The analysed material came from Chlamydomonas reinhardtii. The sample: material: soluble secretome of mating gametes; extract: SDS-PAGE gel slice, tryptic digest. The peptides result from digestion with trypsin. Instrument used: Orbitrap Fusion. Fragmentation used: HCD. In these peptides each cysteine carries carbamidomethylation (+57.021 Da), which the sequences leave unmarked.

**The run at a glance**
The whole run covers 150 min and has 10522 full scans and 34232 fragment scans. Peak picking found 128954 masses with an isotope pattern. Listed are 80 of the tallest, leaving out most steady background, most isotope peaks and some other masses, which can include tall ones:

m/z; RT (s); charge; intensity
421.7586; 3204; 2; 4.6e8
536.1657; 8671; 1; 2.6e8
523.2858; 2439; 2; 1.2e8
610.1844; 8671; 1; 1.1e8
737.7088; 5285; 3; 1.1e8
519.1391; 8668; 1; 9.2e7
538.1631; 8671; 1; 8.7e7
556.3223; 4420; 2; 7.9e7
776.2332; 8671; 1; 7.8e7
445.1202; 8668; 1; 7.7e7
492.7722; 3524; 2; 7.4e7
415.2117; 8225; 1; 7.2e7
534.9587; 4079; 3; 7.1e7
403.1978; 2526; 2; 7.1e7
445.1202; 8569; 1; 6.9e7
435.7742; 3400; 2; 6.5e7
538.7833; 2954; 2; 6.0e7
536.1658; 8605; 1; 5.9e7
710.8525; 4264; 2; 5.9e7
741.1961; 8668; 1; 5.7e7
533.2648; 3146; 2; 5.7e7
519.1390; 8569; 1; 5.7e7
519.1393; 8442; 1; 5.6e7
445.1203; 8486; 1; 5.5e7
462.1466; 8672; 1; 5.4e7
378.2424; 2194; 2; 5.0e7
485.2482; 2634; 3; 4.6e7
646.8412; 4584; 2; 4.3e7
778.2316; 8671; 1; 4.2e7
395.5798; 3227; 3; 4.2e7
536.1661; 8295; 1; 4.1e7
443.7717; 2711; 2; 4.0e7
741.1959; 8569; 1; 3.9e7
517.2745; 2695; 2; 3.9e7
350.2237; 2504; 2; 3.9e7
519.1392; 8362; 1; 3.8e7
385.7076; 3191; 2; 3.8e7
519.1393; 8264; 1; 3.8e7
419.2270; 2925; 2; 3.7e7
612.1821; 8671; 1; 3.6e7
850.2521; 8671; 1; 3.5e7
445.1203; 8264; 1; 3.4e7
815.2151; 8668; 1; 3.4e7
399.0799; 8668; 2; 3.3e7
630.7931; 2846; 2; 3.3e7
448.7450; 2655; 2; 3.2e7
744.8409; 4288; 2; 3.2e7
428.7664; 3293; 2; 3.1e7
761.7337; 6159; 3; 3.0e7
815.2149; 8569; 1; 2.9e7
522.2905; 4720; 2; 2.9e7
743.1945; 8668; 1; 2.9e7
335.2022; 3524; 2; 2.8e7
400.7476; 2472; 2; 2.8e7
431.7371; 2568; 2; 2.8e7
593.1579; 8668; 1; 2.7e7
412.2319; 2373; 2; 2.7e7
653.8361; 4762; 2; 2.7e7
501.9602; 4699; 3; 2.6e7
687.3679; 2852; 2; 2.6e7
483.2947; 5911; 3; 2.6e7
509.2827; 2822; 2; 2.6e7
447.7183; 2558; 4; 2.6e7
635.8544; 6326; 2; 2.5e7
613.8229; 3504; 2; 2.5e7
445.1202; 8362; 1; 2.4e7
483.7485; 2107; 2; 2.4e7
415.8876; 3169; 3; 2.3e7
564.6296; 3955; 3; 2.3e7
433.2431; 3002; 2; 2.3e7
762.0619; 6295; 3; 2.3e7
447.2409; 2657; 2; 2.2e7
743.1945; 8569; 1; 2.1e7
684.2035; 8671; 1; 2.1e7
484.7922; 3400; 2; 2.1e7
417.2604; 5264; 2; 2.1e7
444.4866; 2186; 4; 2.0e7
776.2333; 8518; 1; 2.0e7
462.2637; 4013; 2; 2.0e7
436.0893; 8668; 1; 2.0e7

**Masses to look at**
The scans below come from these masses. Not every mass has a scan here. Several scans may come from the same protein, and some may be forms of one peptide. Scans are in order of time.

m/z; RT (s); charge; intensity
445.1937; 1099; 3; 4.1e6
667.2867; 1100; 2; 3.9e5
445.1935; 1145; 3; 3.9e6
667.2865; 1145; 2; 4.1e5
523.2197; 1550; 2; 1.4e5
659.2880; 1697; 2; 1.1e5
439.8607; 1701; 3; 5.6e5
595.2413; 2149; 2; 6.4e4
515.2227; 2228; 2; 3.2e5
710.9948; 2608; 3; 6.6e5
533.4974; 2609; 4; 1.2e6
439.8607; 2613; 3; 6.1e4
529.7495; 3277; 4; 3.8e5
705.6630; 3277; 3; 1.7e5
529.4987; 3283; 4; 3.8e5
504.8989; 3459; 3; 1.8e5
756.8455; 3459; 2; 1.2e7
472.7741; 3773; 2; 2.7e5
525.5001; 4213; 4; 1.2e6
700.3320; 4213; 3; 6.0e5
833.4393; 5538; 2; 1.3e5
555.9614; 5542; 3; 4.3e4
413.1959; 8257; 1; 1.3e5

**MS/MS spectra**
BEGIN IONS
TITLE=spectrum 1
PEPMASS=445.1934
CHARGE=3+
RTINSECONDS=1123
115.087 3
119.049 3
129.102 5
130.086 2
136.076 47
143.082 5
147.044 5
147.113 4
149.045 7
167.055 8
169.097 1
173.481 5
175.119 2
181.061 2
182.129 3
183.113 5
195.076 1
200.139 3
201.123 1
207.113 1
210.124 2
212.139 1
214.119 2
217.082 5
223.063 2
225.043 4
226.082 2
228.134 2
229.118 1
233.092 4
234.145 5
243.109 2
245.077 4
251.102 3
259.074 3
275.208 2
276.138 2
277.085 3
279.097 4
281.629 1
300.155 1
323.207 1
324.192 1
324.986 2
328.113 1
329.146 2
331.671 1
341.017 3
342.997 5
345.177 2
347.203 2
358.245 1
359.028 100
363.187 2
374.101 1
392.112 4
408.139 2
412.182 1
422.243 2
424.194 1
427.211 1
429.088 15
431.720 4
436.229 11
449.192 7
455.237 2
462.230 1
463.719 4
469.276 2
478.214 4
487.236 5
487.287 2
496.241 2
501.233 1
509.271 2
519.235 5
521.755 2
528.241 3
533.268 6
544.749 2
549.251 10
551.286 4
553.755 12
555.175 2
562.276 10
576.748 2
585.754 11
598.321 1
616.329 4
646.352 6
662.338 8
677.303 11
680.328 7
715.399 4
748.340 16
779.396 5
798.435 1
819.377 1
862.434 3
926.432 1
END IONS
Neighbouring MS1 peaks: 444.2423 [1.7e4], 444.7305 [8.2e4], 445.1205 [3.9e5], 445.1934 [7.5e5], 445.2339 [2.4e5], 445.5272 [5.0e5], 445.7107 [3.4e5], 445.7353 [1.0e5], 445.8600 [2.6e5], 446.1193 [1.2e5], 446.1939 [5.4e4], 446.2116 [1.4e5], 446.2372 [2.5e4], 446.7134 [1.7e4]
Match: YDEM[Oxidation]VEEM[Oxidation]KK
Conf.: near certain
Alternatives: none close
Labelled peaks:
  129.102 y1-H2O
  130.086 y1-NH3
  136.076 Imm-Y
  147.113 y1
  251.102 a2
  275.208 y2
  279.097 b2
  358.245 y3-CH4SO
  374.101 internal-DEM[Oxidation]-H2O
  392.112 internal-DEM[Oxidation]
  408.139 b3
  422.243 y3
  431.720 y7-CH4SO^2
  463.719 y7^2
  487.287 y4-CH4SO
  496.241 y8-CH4SO^2
  519.235 y8-H2O^2
  528.241 y8^2
  551.286 y4
  553.755 y9-CH4SO^2
  555.175 b4
  576.748 y9-H2O^2
  585.754 y9^2
  616.329 y5-CH4SO
  680.328 y5
  715.399 y6-CH4SO
  779.396 y6
  862.434 y7-CH4SO
  926.432 y7

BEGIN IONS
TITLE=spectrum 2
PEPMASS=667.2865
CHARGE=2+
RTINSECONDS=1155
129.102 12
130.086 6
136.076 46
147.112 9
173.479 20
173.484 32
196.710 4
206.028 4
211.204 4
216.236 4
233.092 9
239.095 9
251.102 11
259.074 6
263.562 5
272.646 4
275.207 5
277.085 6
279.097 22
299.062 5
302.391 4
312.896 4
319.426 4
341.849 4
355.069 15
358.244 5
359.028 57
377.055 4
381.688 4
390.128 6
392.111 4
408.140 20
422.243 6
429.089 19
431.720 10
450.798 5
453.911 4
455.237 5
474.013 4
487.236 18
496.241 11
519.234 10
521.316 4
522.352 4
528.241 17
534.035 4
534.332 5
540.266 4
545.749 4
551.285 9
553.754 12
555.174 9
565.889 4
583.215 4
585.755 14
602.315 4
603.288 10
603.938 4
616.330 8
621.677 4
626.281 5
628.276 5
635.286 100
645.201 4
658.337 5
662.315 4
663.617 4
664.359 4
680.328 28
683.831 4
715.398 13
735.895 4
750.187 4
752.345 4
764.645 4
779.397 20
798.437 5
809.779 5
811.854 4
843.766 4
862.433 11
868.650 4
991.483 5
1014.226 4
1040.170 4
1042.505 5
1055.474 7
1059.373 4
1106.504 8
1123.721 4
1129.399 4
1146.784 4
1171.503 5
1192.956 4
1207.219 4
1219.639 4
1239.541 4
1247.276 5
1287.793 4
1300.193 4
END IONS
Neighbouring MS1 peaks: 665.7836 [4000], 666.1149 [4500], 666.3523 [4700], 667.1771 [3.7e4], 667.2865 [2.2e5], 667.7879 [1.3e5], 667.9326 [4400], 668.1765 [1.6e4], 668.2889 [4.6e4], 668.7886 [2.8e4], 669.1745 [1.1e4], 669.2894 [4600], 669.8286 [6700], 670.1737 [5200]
The same neutral mass as scan 1, in a different charge state. The peaks in common include that scan's y1, y2, y3, y4, y5, y6, y8^2 and y9^2.
Match: YDEM[Oxidation]VEEM[Oxidation]KK
Conf.: near certain
Alternatives: none close
Labelled peaks:
  129.102 y1-H2O
  130.086 y1-NH3
  136.076 Imm-Y
  147.112 y1
  251.102 a2
  275.207 y2
  279.097 b2
  358.244 y3-CH4SO
  381.688 y6-NH3^2
  390.128 b3-H2O
  392.111 internal-DEM[Oxidation]
  408.140 b3
  422.243 y3
  496.241 y8-CH4SO^2
  519.234 y8-H2O^2
  528.241 y8^2
  551.285 y4
  553.754 y9-CH4SO^2
  555.174 b4
  585.755 y9^2
  616.330 y5-CH4SO
  635.286 precursor-CH4SO^2
  662.315 y5-H2O
  680.328 y5
  715.398 y6-CH4SO
  779.397 y6
  862.433 y7-CH4SO
  991.483 y8-CH4SO
  1055.474 y8
  1059.373 b8
  1106.504 y9-CH4SO

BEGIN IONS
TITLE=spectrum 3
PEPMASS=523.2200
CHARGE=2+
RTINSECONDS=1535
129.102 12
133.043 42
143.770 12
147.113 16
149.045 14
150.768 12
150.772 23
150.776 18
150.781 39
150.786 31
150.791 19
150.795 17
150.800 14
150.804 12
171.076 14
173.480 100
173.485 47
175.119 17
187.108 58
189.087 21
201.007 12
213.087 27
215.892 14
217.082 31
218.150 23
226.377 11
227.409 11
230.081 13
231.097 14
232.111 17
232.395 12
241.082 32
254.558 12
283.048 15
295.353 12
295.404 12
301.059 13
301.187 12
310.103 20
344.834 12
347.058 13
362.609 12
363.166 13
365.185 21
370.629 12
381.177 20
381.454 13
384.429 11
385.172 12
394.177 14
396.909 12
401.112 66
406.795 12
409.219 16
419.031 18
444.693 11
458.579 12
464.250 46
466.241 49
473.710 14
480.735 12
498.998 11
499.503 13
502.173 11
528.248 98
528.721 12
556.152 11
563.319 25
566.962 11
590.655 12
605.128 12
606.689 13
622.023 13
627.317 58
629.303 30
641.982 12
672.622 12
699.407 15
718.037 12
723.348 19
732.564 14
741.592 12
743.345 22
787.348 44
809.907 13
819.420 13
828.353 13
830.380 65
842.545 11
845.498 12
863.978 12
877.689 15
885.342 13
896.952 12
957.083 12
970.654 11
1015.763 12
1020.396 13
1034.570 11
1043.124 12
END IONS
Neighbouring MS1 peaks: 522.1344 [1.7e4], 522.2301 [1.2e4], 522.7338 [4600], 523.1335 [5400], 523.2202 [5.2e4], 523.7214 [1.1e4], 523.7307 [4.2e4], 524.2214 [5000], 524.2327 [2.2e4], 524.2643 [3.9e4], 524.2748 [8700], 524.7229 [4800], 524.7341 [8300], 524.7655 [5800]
Match: EECVYM[Oxidation]AK
Conf.: near certain
Alternatives: none close
Labelled peaks:
  129.102 y1-H2O
  133.043 Imm-C(cam)
  147.113 y1
  218.150 y2
  231.097 a2
  241.082 b2-H2O
  301.187 y3-CH4SO
  365.185 y3
  394.177 y6^2
  401.112 b3-H2O
  464.250 y4-CH4SO
  528.248 y4
  563.319 y5-CH4SO
  627.317 y5
  723.348 y6-CH4SO
  787.348 y6
Probably co-isolated: SESNYGYAR (2+, m/z 523.73): y1 175.119, b2 217.082, y3 409.219, y4 466.241, y5 629.303, y6 743.345, y7 830.380

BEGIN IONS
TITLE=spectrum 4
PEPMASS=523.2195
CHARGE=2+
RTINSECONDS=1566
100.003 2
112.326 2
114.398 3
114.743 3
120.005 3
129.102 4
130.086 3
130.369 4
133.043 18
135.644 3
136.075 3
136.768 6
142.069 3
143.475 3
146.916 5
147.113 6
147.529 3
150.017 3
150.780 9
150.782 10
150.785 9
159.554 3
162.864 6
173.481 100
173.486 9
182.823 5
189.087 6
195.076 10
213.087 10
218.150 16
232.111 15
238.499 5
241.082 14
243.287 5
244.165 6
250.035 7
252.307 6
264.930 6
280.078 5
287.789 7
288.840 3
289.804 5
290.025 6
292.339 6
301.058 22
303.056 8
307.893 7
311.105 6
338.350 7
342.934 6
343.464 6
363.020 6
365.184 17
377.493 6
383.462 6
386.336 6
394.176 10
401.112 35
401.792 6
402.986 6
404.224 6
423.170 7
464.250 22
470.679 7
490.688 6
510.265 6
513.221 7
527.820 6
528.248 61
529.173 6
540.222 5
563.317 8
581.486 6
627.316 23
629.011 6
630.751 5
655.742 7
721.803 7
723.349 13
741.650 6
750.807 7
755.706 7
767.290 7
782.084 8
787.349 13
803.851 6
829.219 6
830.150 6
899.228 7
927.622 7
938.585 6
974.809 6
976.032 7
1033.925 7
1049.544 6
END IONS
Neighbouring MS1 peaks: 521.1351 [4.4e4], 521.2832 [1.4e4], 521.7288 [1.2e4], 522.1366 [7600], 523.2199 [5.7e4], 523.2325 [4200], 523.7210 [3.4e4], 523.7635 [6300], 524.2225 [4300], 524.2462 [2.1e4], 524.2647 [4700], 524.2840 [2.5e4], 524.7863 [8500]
The same precursor as scan 3. The peaks in common include scan 3's y1, y2, y3, y4, y5, y6 and y6^2.
Match: EECVYM[Oxidation]AK
Conf.: near certain
Alternatives: none close
Labelled peaks:
  129.102 y1-H2O
  130.086 y1-NH3
  133.043 Imm-C(cam)
  136.075 Imm-Y
  147.113 y1
  218.150 y2
  241.082 b2-H2O
  365.184 y3
  394.176 y6^2
  401.112 b3-H2O
  423.170 internal-CVY
  464.250 y4-CH4SO
  528.248 y4
  563.317 y5-CH4SO
  627.316 y5
  723.349 y6-CH4SO
  787.349 y6

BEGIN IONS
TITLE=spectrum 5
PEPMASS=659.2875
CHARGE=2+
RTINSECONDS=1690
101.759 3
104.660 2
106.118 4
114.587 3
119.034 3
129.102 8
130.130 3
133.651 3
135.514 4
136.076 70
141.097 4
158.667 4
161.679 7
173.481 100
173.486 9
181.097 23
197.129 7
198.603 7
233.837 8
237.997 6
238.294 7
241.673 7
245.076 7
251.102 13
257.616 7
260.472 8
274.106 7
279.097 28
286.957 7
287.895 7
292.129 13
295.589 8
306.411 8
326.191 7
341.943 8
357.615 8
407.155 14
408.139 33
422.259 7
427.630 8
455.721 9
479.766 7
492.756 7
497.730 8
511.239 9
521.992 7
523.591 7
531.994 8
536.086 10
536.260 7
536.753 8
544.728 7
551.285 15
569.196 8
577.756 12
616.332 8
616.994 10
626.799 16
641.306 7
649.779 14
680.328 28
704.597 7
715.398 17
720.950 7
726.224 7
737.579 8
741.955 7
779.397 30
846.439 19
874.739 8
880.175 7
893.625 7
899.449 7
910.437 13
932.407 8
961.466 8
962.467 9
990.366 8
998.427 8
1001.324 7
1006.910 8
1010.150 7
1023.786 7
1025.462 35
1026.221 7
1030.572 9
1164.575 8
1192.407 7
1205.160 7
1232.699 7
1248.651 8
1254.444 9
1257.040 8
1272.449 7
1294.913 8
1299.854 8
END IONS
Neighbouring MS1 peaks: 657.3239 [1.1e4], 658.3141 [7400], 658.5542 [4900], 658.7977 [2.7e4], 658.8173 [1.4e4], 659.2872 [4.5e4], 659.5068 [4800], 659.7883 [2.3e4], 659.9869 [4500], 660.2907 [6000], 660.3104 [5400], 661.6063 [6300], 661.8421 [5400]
Compared with scan 1, the neutral mass is about 16.00 Da lighter. The peaks in common include that scan's b2, b3, y4, y5 and y6. Shifted by that mass, divided by the ion's charge: scan 1's y7 to 910.437, y7^2 to 455.721, y9^2 to 577.756.
Match: YDEMVEEM[Oxidation]KK
Conf.: near certain
Alternatives: none close
Labelled peaks:
  129.102 y1-H2O
  136.076 Imm-Y
  251.102 a2
  279.097 b2
  408.139 b3
  455.721 y7^2
  511.239 y8-H2O^2
  551.285 y4
  577.756 y9^2
  616.332 y5-CH4SO
  680.328 y5
  715.398 y6-CH4SO
  779.397 y6
  846.439 y7-CH4SO
  910.437 y7

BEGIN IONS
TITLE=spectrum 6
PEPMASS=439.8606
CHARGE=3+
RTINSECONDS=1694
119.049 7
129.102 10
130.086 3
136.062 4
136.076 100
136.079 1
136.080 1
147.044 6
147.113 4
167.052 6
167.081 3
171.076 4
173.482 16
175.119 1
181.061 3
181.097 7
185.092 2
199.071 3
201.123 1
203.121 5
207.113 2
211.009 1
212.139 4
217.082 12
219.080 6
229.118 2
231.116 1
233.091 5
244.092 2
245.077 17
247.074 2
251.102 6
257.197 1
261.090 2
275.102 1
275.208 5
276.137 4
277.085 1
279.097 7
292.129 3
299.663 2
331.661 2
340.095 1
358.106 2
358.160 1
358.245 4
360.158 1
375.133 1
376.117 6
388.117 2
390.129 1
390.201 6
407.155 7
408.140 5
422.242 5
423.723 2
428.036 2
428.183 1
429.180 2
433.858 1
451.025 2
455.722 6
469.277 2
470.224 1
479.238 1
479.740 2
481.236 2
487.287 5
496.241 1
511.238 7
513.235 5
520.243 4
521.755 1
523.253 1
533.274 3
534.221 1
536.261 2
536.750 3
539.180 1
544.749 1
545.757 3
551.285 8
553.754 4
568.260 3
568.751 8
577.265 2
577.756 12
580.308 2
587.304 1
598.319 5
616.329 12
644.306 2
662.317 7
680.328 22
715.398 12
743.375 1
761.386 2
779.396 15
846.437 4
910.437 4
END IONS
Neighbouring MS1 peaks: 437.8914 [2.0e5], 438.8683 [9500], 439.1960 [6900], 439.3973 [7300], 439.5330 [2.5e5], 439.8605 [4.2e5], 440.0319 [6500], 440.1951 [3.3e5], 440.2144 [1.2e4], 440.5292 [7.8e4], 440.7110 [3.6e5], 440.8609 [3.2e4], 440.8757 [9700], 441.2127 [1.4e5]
The same neutral mass as scan 5, in a different charge state and at about the same time. The peaks in common include that scan's b2, b3, y4, y5, y6, y7, y7^2 and y9^2.
Match: YDEMVEEM[Oxidation]KK
Conf.: near certain
Alternatives: none close
Labelled peaks:
  129.102 y1-H2O
  130.086 y1-NH3
  136.076 Imm-Y
  147.113 y1
  201.123 internal-VE-CO
  203.121 internal-MV-CO
  217.082 internal-DE-CO
  229.118 internal-VE
  231.116 internal-MV
  245.077 internal-DE
  251.102 a2
  257.197 y2-H2O
  261.090 b2-H2O
  275.208 y2
  276.137 internal-M[Oxidation]K
  277.085 internal-EM[Oxidation]
  279.097 b2
  331.661 y5-H2O^2
  358.106 internal-DEM-H2O
  358.160 internal-VEE
  358.245 y3-CH4SO
  360.158 internal-EMV
  376.117 internal-DEM
  390.129 b3-H2O
  390.201 y6^2
  408.140 b3
  422.242 y3
  423.723 y7-CH4SO^2
  433.858 precursor-H2O^3
  455.722 y7^2
  487.287 y4-CH4SO
  511.238 y8-H2O^2
  520.243 y8^2
  533.274 y4-H2O
  534.221 internal-EEM[Oxidation]K
  539.180 b4
  545.757 y9-CH4SO^2
  551.285 y4
  568.751 y9-H2O^2
  577.756 y9^2
  616.329 y5-CH4SO
  662.317 y5-H2O
  680.328 y5
  715.398 y6-CH4SO
  761.386 y6-H2O
  779.396 y6
  846.437 y7-CH4SO
  910.437 y7

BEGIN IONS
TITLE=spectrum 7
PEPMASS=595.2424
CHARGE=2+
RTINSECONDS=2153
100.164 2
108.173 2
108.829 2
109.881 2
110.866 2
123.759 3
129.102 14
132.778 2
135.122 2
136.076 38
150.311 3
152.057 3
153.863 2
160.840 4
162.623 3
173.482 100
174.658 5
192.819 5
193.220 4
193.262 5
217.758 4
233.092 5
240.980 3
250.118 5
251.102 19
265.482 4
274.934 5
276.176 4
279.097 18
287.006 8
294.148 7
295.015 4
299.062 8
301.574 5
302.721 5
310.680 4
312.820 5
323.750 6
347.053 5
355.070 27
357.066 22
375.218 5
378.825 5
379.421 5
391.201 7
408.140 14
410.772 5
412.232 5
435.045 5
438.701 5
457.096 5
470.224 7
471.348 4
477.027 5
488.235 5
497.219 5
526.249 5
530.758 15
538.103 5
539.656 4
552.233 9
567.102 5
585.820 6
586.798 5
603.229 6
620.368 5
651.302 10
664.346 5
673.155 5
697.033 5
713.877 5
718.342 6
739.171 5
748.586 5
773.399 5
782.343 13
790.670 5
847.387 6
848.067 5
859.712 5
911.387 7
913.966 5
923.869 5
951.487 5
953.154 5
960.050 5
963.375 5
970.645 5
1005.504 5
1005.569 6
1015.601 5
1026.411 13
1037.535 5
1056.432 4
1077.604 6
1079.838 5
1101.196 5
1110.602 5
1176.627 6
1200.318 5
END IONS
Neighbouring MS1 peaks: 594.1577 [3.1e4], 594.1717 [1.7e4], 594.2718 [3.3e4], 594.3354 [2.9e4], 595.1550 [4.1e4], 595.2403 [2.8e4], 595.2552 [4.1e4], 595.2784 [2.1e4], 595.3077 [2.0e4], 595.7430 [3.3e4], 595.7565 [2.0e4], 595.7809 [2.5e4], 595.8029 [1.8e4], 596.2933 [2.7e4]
Against scan 6, the neutral mass is about 128.09 Da lighter. The peaks in common include that scan's b2 and b3. Moved by the same mass: that scan's y3 to 294.148 (y2 here), y5 to 552.233 (y4 here), y6 to 651.302 (y5 here), y7 to 782.343 (y6 here).
Match: YDEMVEEM[Oxidation]K
Conf.: near certain
Alternatives: none close
Labelled peaks:
  129.102 y1-H2O
  136.076 Imm-Y
  251.102 a2
  279.097 b2
  294.148 y2
  408.140 b3
  488.235 y4-CH4SO
  552.233 y4
  651.302 y5
  718.342 y6-CH4SO
  782.343 y6
  847.387 y7-CH4SO
  911.387 y7
  1026.411 y8

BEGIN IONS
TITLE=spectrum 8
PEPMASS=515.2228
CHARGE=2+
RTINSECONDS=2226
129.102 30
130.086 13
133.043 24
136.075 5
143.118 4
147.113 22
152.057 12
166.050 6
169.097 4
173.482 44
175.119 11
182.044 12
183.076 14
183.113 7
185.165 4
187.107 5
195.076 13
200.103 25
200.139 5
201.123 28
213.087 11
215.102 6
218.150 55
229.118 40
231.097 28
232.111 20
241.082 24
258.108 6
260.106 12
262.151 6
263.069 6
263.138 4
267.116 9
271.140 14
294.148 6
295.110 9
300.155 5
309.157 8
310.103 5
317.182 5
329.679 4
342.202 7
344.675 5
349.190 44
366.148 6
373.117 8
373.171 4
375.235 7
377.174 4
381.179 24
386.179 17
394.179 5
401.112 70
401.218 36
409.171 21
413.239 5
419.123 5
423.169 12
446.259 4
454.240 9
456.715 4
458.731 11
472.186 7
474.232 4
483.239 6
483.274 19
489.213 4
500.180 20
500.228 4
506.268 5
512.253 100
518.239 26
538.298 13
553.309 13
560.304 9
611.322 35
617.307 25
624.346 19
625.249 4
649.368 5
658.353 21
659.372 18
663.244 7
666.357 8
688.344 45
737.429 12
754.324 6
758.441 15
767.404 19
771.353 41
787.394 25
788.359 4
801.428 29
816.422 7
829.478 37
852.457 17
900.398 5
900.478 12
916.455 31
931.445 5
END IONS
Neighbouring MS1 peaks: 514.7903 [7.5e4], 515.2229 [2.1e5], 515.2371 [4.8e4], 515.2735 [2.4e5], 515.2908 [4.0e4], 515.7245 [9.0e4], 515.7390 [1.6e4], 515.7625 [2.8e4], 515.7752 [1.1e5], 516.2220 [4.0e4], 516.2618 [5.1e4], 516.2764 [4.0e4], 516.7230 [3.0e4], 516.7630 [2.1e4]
Relative to scan 4, this peptide measures about 15.99 Da lighter. The peaks in common include scan 4's y1 and y2. Moved by the same mass, divided by the ion's charge: scan 4's y3 to 349.190, y4 to 512.253, y5 to 611.322, y6 to 771.353, y6^2 to 386.179.
Match: EECVYMAK
Conf.: near certain
Alternatives: none close
Labelled peaks:
  129.102 y1-H2O
  130.086 y1-NH3
  133.043 Imm-C(cam)
  136.075 Imm-Y
  147.113 y1
  200.139 y2-H2O
  201.123 y2-NH3
  218.150 y2
  231.097 a2
  241.082 b2-H2O
  349.190 y3
  366.148 internal-YMA
  386.179 y6^2
  394.179 internal-VYM
  401.112 b3-H2O
  419.123 b3
  423.169 internal-CVY
  500.180 b4-H2O
  512.253 y4
  611.322 y5
  663.244 b5-H2O
  754.324 y6-NH3
  771.353 y6
  900.398 y7
Probably co-isolated: IDIAVHSM[Oxidation]K (2+, m/z 515.27): b2 229.118, y2 294.148, b3 342.202, y3 381.179, b4 413.239, y4 518.239, y5 617.307, b6 649.368, y6 688.344, y7 801.428, y8 916.455

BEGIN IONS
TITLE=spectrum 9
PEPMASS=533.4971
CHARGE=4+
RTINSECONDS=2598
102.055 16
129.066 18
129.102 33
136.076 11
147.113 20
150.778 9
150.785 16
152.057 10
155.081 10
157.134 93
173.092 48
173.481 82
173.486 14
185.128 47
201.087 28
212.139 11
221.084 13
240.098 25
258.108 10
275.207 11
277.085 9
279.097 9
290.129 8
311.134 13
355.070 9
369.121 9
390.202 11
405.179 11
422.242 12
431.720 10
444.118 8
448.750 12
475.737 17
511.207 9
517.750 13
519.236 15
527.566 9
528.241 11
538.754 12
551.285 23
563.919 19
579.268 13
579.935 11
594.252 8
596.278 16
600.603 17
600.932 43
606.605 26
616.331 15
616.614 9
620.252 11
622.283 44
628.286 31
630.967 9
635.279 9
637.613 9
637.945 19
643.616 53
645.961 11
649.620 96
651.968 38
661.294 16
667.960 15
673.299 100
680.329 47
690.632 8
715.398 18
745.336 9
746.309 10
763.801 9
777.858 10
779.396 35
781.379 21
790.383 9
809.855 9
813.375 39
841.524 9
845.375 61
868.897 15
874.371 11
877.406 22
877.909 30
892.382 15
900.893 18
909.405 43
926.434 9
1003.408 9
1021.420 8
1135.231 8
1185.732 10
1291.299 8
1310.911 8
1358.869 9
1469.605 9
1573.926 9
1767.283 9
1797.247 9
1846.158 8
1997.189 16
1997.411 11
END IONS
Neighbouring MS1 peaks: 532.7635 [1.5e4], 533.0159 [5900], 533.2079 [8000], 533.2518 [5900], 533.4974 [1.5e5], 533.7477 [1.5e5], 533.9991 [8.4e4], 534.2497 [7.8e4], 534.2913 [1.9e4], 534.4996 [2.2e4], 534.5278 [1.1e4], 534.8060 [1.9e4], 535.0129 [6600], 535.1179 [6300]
Against scan 2, the neutral mass is about 797.40 Da heavier. Recurring here: scan 2's y1, y2, y3, y4, y5, y6 and y8^2.
Match: LAEQAERYDEM[Oxidation]VEEM[Oxidation]KK
Conf.: near certain
Alternatives: none close
Labelled peaks:
  102.055 Imm-E
  129.102 y1-H2O
  136.076 Imm-Y
  147.113 y1
  157.134 a2
  185.128 b2
  275.207 y2
  390.202 y6^2
  405.179 internal-EM[Oxidation]K
  422.242 y3
  519.236 y8-H2O^2
  528.241 y8^2
  538.754 b9^2
  551.285 y4
  563.919 y13^3
  606.605 y14^3
  616.331 y5-CH4SO
  649.620 y15^3
  673.299 y16^3
  680.329 y5
  715.398 y6-CH4SO
  745.336 y11^2
  777.858 y12-CH4SO^2
  779.396 y6
  781.379 b7-NH3
  809.855 y12^2
  813.375 y13-CH4SO^2
  845.375 y13^2
  877.406 y14-CH4SO^2
  877.909 y14-CH4SO^2+i
  900.893 y14-NH3^2
  909.405 y14^2
  926.434 y7

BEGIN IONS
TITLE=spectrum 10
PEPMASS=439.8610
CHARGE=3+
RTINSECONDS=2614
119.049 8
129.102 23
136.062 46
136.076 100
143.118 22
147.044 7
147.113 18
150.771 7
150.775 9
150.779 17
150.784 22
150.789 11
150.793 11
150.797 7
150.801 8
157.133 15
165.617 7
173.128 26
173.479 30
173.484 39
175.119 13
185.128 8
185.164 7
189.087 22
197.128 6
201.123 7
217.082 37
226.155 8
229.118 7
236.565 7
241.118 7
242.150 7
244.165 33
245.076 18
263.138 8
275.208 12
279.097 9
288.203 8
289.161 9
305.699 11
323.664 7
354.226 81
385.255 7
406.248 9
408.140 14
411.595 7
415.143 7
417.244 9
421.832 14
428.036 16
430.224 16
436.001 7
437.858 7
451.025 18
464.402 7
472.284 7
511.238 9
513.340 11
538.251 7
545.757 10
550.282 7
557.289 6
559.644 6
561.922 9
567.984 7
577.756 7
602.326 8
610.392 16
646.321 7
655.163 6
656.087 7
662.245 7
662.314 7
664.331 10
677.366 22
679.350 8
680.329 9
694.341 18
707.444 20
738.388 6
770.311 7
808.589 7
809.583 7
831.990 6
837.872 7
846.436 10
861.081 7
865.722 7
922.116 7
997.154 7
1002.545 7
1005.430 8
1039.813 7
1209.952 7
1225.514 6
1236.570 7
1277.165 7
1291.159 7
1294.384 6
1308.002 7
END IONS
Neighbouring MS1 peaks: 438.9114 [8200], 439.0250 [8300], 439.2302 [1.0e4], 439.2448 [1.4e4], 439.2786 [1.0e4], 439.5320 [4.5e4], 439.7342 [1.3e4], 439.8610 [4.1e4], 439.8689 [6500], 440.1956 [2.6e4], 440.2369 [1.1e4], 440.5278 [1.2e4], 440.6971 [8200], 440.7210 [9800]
The same neutral mass as scan 5, in a different charge state, but 15 min later. A modification may sit on another residue here, which would move the fragments between the two sites. The peaks in common include that scan's b2, b3 and y9^2.
Match: YDEM[Oxidation]VEEMKK
Conf.: very likely
Alternatives: YDEMVEEM[Oxidation]KK [long shot]
These differ only in where the modification sits.
Labelled peaks for the leading candidate:
  129.102 y1-H2O
  136.076 Imm-Y
  147.113 y1
  275.208 y2
  279.097 b2
  323.664 y5-H2O^2
  406.248 y3
  408.140 b3
  511.238 y8-H2O^2
  545.757 y9-CH4SO^2
  577.756 y9^2
  646.321 y5-H2O
  664.331 y5
  846.436 y7-CH4SO

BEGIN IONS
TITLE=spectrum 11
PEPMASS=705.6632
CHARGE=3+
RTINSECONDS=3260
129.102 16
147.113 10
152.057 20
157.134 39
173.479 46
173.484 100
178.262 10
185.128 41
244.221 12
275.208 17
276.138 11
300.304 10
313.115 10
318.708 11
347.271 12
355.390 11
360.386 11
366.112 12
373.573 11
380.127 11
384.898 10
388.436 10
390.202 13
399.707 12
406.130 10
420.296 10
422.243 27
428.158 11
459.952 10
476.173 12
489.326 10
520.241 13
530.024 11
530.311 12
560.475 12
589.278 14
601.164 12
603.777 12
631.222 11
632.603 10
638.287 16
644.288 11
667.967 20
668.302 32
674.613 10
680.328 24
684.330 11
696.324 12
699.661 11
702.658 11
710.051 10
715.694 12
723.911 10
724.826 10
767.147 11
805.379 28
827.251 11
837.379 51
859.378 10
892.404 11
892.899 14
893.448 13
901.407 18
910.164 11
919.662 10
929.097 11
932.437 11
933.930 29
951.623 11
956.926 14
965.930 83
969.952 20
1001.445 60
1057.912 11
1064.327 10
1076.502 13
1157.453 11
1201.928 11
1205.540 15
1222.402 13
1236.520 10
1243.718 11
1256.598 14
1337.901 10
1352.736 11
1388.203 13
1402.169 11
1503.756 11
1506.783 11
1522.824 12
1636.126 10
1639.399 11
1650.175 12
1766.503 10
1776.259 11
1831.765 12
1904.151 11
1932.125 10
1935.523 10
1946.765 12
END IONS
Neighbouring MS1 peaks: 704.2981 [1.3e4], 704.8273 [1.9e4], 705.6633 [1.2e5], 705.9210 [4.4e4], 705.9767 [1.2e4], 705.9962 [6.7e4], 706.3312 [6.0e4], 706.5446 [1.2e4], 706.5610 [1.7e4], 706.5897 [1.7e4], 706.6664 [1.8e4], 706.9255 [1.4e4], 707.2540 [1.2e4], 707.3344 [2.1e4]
Compared with scan 9, the neutral mass is about 15.99 Da lighter. Recurring here: that scan's b2, y1, y2, y3, y5 and y6^2. Shifted by that mass, divided by the ion's charge: scan 9's y8^2 to 520.241, y13^2 to 837.379, y14^2 to 901.407, y15^3 to 644.288, y16^3 to 667.967.
Match: LAEQAERYDEMVEEM[Oxidation]KK
Conf.: near certain
Alternatives: none close
Labelled peaks:
  129.102 y1-H2O
  147.113 y1
  157.134 a2
  185.128 b2
  275.208 y2
  390.202 y6^2
  399.707 b7^2
  406.130 internal-EEM[Oxidation]
  422.243 y3
  520.241 y8^2
  644.288 y15^3
  667.967 y16^3
  668.302 y16^3+i
  680.328 y5
  684.330 precursor-CH4SO^3
  699.661 precursor-H2O^3
  805.379 y13-CH4SO^2
  837.379 y13^2
  892.404 y14-H2O^2
  892.899 y14-NH3^2
  901.407 y14^2
  933.930 y15-CH4SO^2
  956.926 y15-H2O^2
  965.930 y15^2
  1001.445 y16^2
  1076.502 b9
  1205.540 b10

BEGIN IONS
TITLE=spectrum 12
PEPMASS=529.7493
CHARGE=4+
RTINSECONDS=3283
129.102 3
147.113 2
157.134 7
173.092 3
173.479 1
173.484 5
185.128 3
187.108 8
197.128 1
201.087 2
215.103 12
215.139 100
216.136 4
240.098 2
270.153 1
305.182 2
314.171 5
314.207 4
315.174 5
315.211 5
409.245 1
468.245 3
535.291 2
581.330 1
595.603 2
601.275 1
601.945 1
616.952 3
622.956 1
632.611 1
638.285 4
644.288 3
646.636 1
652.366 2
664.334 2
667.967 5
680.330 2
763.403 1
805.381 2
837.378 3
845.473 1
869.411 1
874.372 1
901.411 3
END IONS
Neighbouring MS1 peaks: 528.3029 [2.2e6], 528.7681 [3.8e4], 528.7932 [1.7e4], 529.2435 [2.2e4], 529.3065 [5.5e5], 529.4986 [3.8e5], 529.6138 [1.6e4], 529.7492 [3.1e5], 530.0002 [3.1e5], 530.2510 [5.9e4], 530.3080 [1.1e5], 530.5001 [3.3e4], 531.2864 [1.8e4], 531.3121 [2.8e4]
Match: LAEQAERYDEM[Oxidation]VEEMKK isolated at M+1
Conf.: near certain
Alternatives: none close
Labelled peaks:
  129.102 y1-H2O
  147.113 y1
  157.134 a2
  185.128 b2
  314.171 b3
  535.291 y4
  601.275 y14^3
  644.288 y15^3
  664.334 y5
  667.967 y16^3
  763.403 y6
  805.381 y13-CH4SO^2
  837.378 y13^2
  869.411 y14-CH4SO^2
  901.411 y14^2

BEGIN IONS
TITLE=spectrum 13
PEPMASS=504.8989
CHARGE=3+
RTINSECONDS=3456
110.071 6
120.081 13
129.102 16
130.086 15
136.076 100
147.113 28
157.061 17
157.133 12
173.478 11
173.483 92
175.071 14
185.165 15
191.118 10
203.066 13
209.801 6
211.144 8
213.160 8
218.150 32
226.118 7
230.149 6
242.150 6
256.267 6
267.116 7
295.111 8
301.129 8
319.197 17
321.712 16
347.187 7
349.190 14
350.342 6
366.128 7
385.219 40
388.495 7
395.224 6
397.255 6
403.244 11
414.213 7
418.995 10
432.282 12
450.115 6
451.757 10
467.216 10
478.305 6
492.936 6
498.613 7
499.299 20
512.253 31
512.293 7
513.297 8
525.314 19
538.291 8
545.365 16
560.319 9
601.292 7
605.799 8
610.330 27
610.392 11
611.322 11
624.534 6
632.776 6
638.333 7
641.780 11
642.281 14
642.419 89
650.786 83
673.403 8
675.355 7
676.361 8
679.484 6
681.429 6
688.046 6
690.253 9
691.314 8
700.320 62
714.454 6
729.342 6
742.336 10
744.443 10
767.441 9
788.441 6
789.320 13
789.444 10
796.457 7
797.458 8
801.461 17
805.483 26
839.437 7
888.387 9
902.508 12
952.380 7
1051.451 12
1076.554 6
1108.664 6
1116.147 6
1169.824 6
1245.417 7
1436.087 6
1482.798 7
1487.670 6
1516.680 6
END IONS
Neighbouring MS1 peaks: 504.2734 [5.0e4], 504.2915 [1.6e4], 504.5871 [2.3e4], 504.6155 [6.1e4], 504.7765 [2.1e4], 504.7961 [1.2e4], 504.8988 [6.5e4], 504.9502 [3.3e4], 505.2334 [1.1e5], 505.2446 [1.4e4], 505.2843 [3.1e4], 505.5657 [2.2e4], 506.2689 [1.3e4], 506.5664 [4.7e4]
Relative to scan 8, the neutral mass is about 483.24 Da heavier. Recurring here: scan 8's y1, y2, y3, y4 and y5.
Match: [Acetyl]-AVDREECVYMAK
Conf.: near certain
Alternatives: none close
Labelled peaks:
  129.102 y1-H2O
  130.086 y1-NH3
  136.076 Imm-Y
  147.113 y1
  218.150 y2
  349.190 y3
  467.216 y11^3
  512.253 y4
  611.322 y5
  641.780 y10-H2O^2
  642.281 y10-H2O^2+i
  650.786 y10^2
  691.314 y11-H2O^2
  700.320 y11^2
  742.336 b6
Probably co-isolated: RLDPQTGAIYHLK (3+, m/z 504.62): b3 385.219, y3 397.255, y4 560.319, b5 610.330, y5 673.403, y6 744.443, y7 801.461, b8 839.437, y8 902.508

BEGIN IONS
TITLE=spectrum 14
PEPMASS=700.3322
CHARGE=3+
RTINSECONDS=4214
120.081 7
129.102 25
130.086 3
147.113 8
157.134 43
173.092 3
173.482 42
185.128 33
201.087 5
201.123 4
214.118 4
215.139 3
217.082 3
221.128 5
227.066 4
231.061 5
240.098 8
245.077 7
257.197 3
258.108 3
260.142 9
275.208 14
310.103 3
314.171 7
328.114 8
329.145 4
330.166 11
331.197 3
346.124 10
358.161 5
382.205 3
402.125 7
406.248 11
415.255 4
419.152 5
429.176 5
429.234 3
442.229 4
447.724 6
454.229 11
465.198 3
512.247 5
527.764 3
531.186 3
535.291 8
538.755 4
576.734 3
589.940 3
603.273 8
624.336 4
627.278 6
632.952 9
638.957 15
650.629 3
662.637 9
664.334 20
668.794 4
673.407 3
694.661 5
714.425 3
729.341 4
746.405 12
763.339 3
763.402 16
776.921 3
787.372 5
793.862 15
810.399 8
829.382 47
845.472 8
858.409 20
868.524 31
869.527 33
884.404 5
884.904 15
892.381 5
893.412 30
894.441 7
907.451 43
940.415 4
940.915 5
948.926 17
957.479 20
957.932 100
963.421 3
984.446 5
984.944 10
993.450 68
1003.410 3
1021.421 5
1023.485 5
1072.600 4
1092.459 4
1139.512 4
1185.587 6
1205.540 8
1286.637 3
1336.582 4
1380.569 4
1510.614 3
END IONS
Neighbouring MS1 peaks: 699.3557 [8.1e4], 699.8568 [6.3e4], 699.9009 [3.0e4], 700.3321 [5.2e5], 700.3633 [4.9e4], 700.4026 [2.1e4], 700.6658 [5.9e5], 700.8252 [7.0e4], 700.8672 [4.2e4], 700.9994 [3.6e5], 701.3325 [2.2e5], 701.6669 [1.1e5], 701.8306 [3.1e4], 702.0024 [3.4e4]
Compared with scan 11, this peptide measures about 15.99 Da lighter. Recurring here: scan 11's b2, b10, y1 and y2. Moved by the same mass, divided by the ion's charge: that scan's y3 to 406.248, y5 to 664.334, y6^2 to 382.205, y8^2 to 512.247, y13^2 to 829.382.
Match: LAEQAERYDEMVEEMKK
Conf.: near certain
Alternatives: none close
Labelled peaks:
  129.102 y1-H2O
  130.086 y1-NH3
  147.113 y1
  157.134 a2
  173.092 internal-AE-CO
  185.128 b2
  201.087 internal-AE
  217.082 internal-DE-CO
  227.066 internal-DE-H2O
  240.098 internal-EQ-H2O
  245.077 internal-DE
  257.197 y2-H2O
  258.108 internal-EQ
  260.142 internal-MK
  275.208 y2
  314.171 b3
  329.145 internal-AEQ
  358.161 internal-VEE
  382.205 y6^2
  406.248 y3
  442.229 b4
  447.724 y7^2
  512.247 y8^2
  535.291 y4
  538.755 b9^2
  603.273 b10^2
  638.957 y15^3
  662.637 y16^3
  664.334 y5
  668.794 b11^2
  694.661 precursor-NH3^3
  729.341 y11^2
  763.402 y6
  793.862 y12^2
  829.382 y13^2
  884.404 y14-H2O^2
  884.904 y14-NH3^2
  893.412 y14^2
  894.441 y7
  948.926 y15-H2O^2
  957.932 y15^2
  984.446 y16-H2O^2
  984.944 y16-NH3^2
  993.450 y16^2
  1023.485 y8
  1205.540 b10
  1336.582 b11

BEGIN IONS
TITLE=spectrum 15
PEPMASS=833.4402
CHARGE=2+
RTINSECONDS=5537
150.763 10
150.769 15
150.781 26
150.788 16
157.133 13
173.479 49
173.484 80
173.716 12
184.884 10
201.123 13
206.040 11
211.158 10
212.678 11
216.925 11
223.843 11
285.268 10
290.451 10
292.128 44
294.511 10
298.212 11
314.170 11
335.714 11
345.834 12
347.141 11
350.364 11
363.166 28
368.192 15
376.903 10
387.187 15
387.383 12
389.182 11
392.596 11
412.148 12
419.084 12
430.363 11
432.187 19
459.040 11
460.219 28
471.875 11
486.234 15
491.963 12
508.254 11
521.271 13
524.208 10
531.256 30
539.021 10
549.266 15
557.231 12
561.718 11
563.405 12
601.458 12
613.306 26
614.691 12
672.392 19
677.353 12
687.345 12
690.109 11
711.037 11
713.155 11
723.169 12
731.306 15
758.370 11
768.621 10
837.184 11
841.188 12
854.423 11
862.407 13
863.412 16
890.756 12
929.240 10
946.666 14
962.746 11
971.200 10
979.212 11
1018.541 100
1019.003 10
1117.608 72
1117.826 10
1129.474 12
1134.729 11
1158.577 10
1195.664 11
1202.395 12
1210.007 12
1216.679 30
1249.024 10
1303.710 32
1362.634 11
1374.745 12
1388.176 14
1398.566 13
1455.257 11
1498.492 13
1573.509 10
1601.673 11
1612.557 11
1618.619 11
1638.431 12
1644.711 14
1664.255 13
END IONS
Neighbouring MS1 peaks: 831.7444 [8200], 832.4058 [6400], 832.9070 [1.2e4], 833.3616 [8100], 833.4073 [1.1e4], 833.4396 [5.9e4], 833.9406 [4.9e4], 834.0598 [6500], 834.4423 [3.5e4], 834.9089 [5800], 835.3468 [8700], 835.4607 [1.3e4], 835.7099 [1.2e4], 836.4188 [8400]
Match: YGAASVVGTDIDSLAVK
Conf.: very likely
Alternatives: none close
Labelled peaks:
  292.128 b3
  363.166 b4
  387.187 internal-GTDI
  432.187 b5-H2O
  521.271 a6
  531.256 b6-H2O
  549.266 b6
  687.345 b8-H2O
  1018.541 y10
  1117.608 y11
  1216.679 y12
  1303.710 y13
  1374.745 y14

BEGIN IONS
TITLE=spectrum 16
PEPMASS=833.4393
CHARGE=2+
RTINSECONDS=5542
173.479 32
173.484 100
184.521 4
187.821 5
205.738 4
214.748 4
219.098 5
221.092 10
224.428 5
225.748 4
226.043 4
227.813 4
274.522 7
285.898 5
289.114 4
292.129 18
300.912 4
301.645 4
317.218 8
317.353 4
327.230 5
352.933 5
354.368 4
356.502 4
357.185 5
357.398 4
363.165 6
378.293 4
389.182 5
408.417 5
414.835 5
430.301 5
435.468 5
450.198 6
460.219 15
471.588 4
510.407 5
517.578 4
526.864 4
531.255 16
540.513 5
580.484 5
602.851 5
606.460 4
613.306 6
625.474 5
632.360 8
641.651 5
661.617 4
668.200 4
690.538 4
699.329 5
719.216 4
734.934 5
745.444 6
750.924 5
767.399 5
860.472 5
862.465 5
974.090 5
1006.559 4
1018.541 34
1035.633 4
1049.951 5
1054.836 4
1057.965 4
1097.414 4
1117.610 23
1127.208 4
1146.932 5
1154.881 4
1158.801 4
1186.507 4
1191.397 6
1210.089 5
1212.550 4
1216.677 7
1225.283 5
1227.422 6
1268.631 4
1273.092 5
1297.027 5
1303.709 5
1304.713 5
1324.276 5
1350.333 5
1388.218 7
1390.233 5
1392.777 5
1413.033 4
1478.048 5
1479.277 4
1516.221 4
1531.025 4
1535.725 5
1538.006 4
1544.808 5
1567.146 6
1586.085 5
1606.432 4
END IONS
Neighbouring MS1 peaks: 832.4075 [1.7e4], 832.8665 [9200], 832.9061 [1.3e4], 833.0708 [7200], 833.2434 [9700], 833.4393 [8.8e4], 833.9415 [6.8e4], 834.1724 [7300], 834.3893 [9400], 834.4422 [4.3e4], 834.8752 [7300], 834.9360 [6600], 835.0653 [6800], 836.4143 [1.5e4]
Same precursor as scan 15 and at about the same time. The peaks in common include that scan's b3, b4, y10, y11, y12 and y13.
Match: YGAASVVGTDIDSLAVK
Conf.: near certain
Alternatives: none close
Labelled peaks:
  221.092 b2
  292.129 b3
  317.218 y3
  363.165 b4
  430.301 y4
  450.198 b5
  531.255 b6-H2O
  632.360 y6
  745.444 y7
  860.472 y8
  1018.541 y10
  1117.610 y11
  1216.677 y12
  1303.709 y13
  1304.713 y13+i

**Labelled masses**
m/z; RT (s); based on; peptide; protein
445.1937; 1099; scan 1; YDEM[Oxidation]VEEM[Oxidation]KK; 14-3-3-like protein (P52908)
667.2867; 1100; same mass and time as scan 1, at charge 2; YDEM[Oxidation]VEEM[Oxidation]KK; 14-3-3-like protein (P52908)
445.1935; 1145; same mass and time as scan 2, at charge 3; YDEM[Oxidation]VEEM[Oxidation]KK; 14-3-3-like protein (P52908)
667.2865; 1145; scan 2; YDEM[Oxidation]VEEM[Oxidation]KK; 14-3-3-like protein (P52908)
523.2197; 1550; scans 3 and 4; EECVYM[Oxidation]AK; 14-3-3-like protein (P52908)
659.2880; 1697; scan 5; YDEMVEEM[Oxidation]KK; 14-3-3-like protein (P52908)
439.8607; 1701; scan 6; YDEMVEEM[Oxidation]KK; 14-3-3-like protein (P52908)
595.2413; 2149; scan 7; YDEMVEEM[Oxidation]K; 14-3-3-like protein (P52908)
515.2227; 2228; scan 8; EECVYMAK; 14-3-3-like protein (P52908)
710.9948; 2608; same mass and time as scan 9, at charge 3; LAEQAERYDEM[Oxidation]VEEM[Oxidation]KK; 14-3-3-like protein (P52908)
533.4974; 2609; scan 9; LAEQAERYDEM[Oxidation]VEEM[Oxidation]KK; 14-3-3-like protein (P52908)
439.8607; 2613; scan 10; YDEM[Oxidation]VEEMKK (site uncertain); 14-3-3-like protein (P52908)
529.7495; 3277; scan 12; LAEQAERYDEM[Oxidation]VEEMKK isolated at M+1; 14-3-3-like protein (P52908)
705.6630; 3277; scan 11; LAEQAERYDEMVEEM[Oxidation]KK; 14-3-3-like protein (P52908)
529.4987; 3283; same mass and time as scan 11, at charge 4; LAEQAERYDEMVEEM[Oxidation]KK; 14-3-3-like protein (P52908)
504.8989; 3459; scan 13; [Acetyl]-AVDREECVYMAK; 14-3-3-like protein (P52908)
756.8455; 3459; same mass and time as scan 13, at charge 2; [Acetyl]-AVDREECVYMAK; 14-3-3-like protein (P52908)
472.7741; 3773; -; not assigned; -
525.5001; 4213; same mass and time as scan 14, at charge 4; LAEQAERYDEMVEEMKK; 14-3-3-like protein (P52908)
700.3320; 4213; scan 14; LAEQAERYDEMVEEMKK; 14-3-3-like protein (P52908)
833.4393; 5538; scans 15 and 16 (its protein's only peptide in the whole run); YGAASVVGTDIDSLAVK; ETFB lysine methyltransferase (A0A2K3DEP0) (rests on one peptide)
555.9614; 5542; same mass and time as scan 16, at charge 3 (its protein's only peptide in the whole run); YGAASVVGTDIDSLAVK; ETFB lysine methyltransferase (A0A2K3DEP0) (rests on one peptide)
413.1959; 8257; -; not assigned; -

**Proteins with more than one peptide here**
- Scans 1, 2, 3, 4, 5, 6, 7, 8, 9, 10, 11, 12, 13 and 14: 5 peptides of 14-3-3-like protein (P52908). These scans cover residues 2-30 of its 259 residues.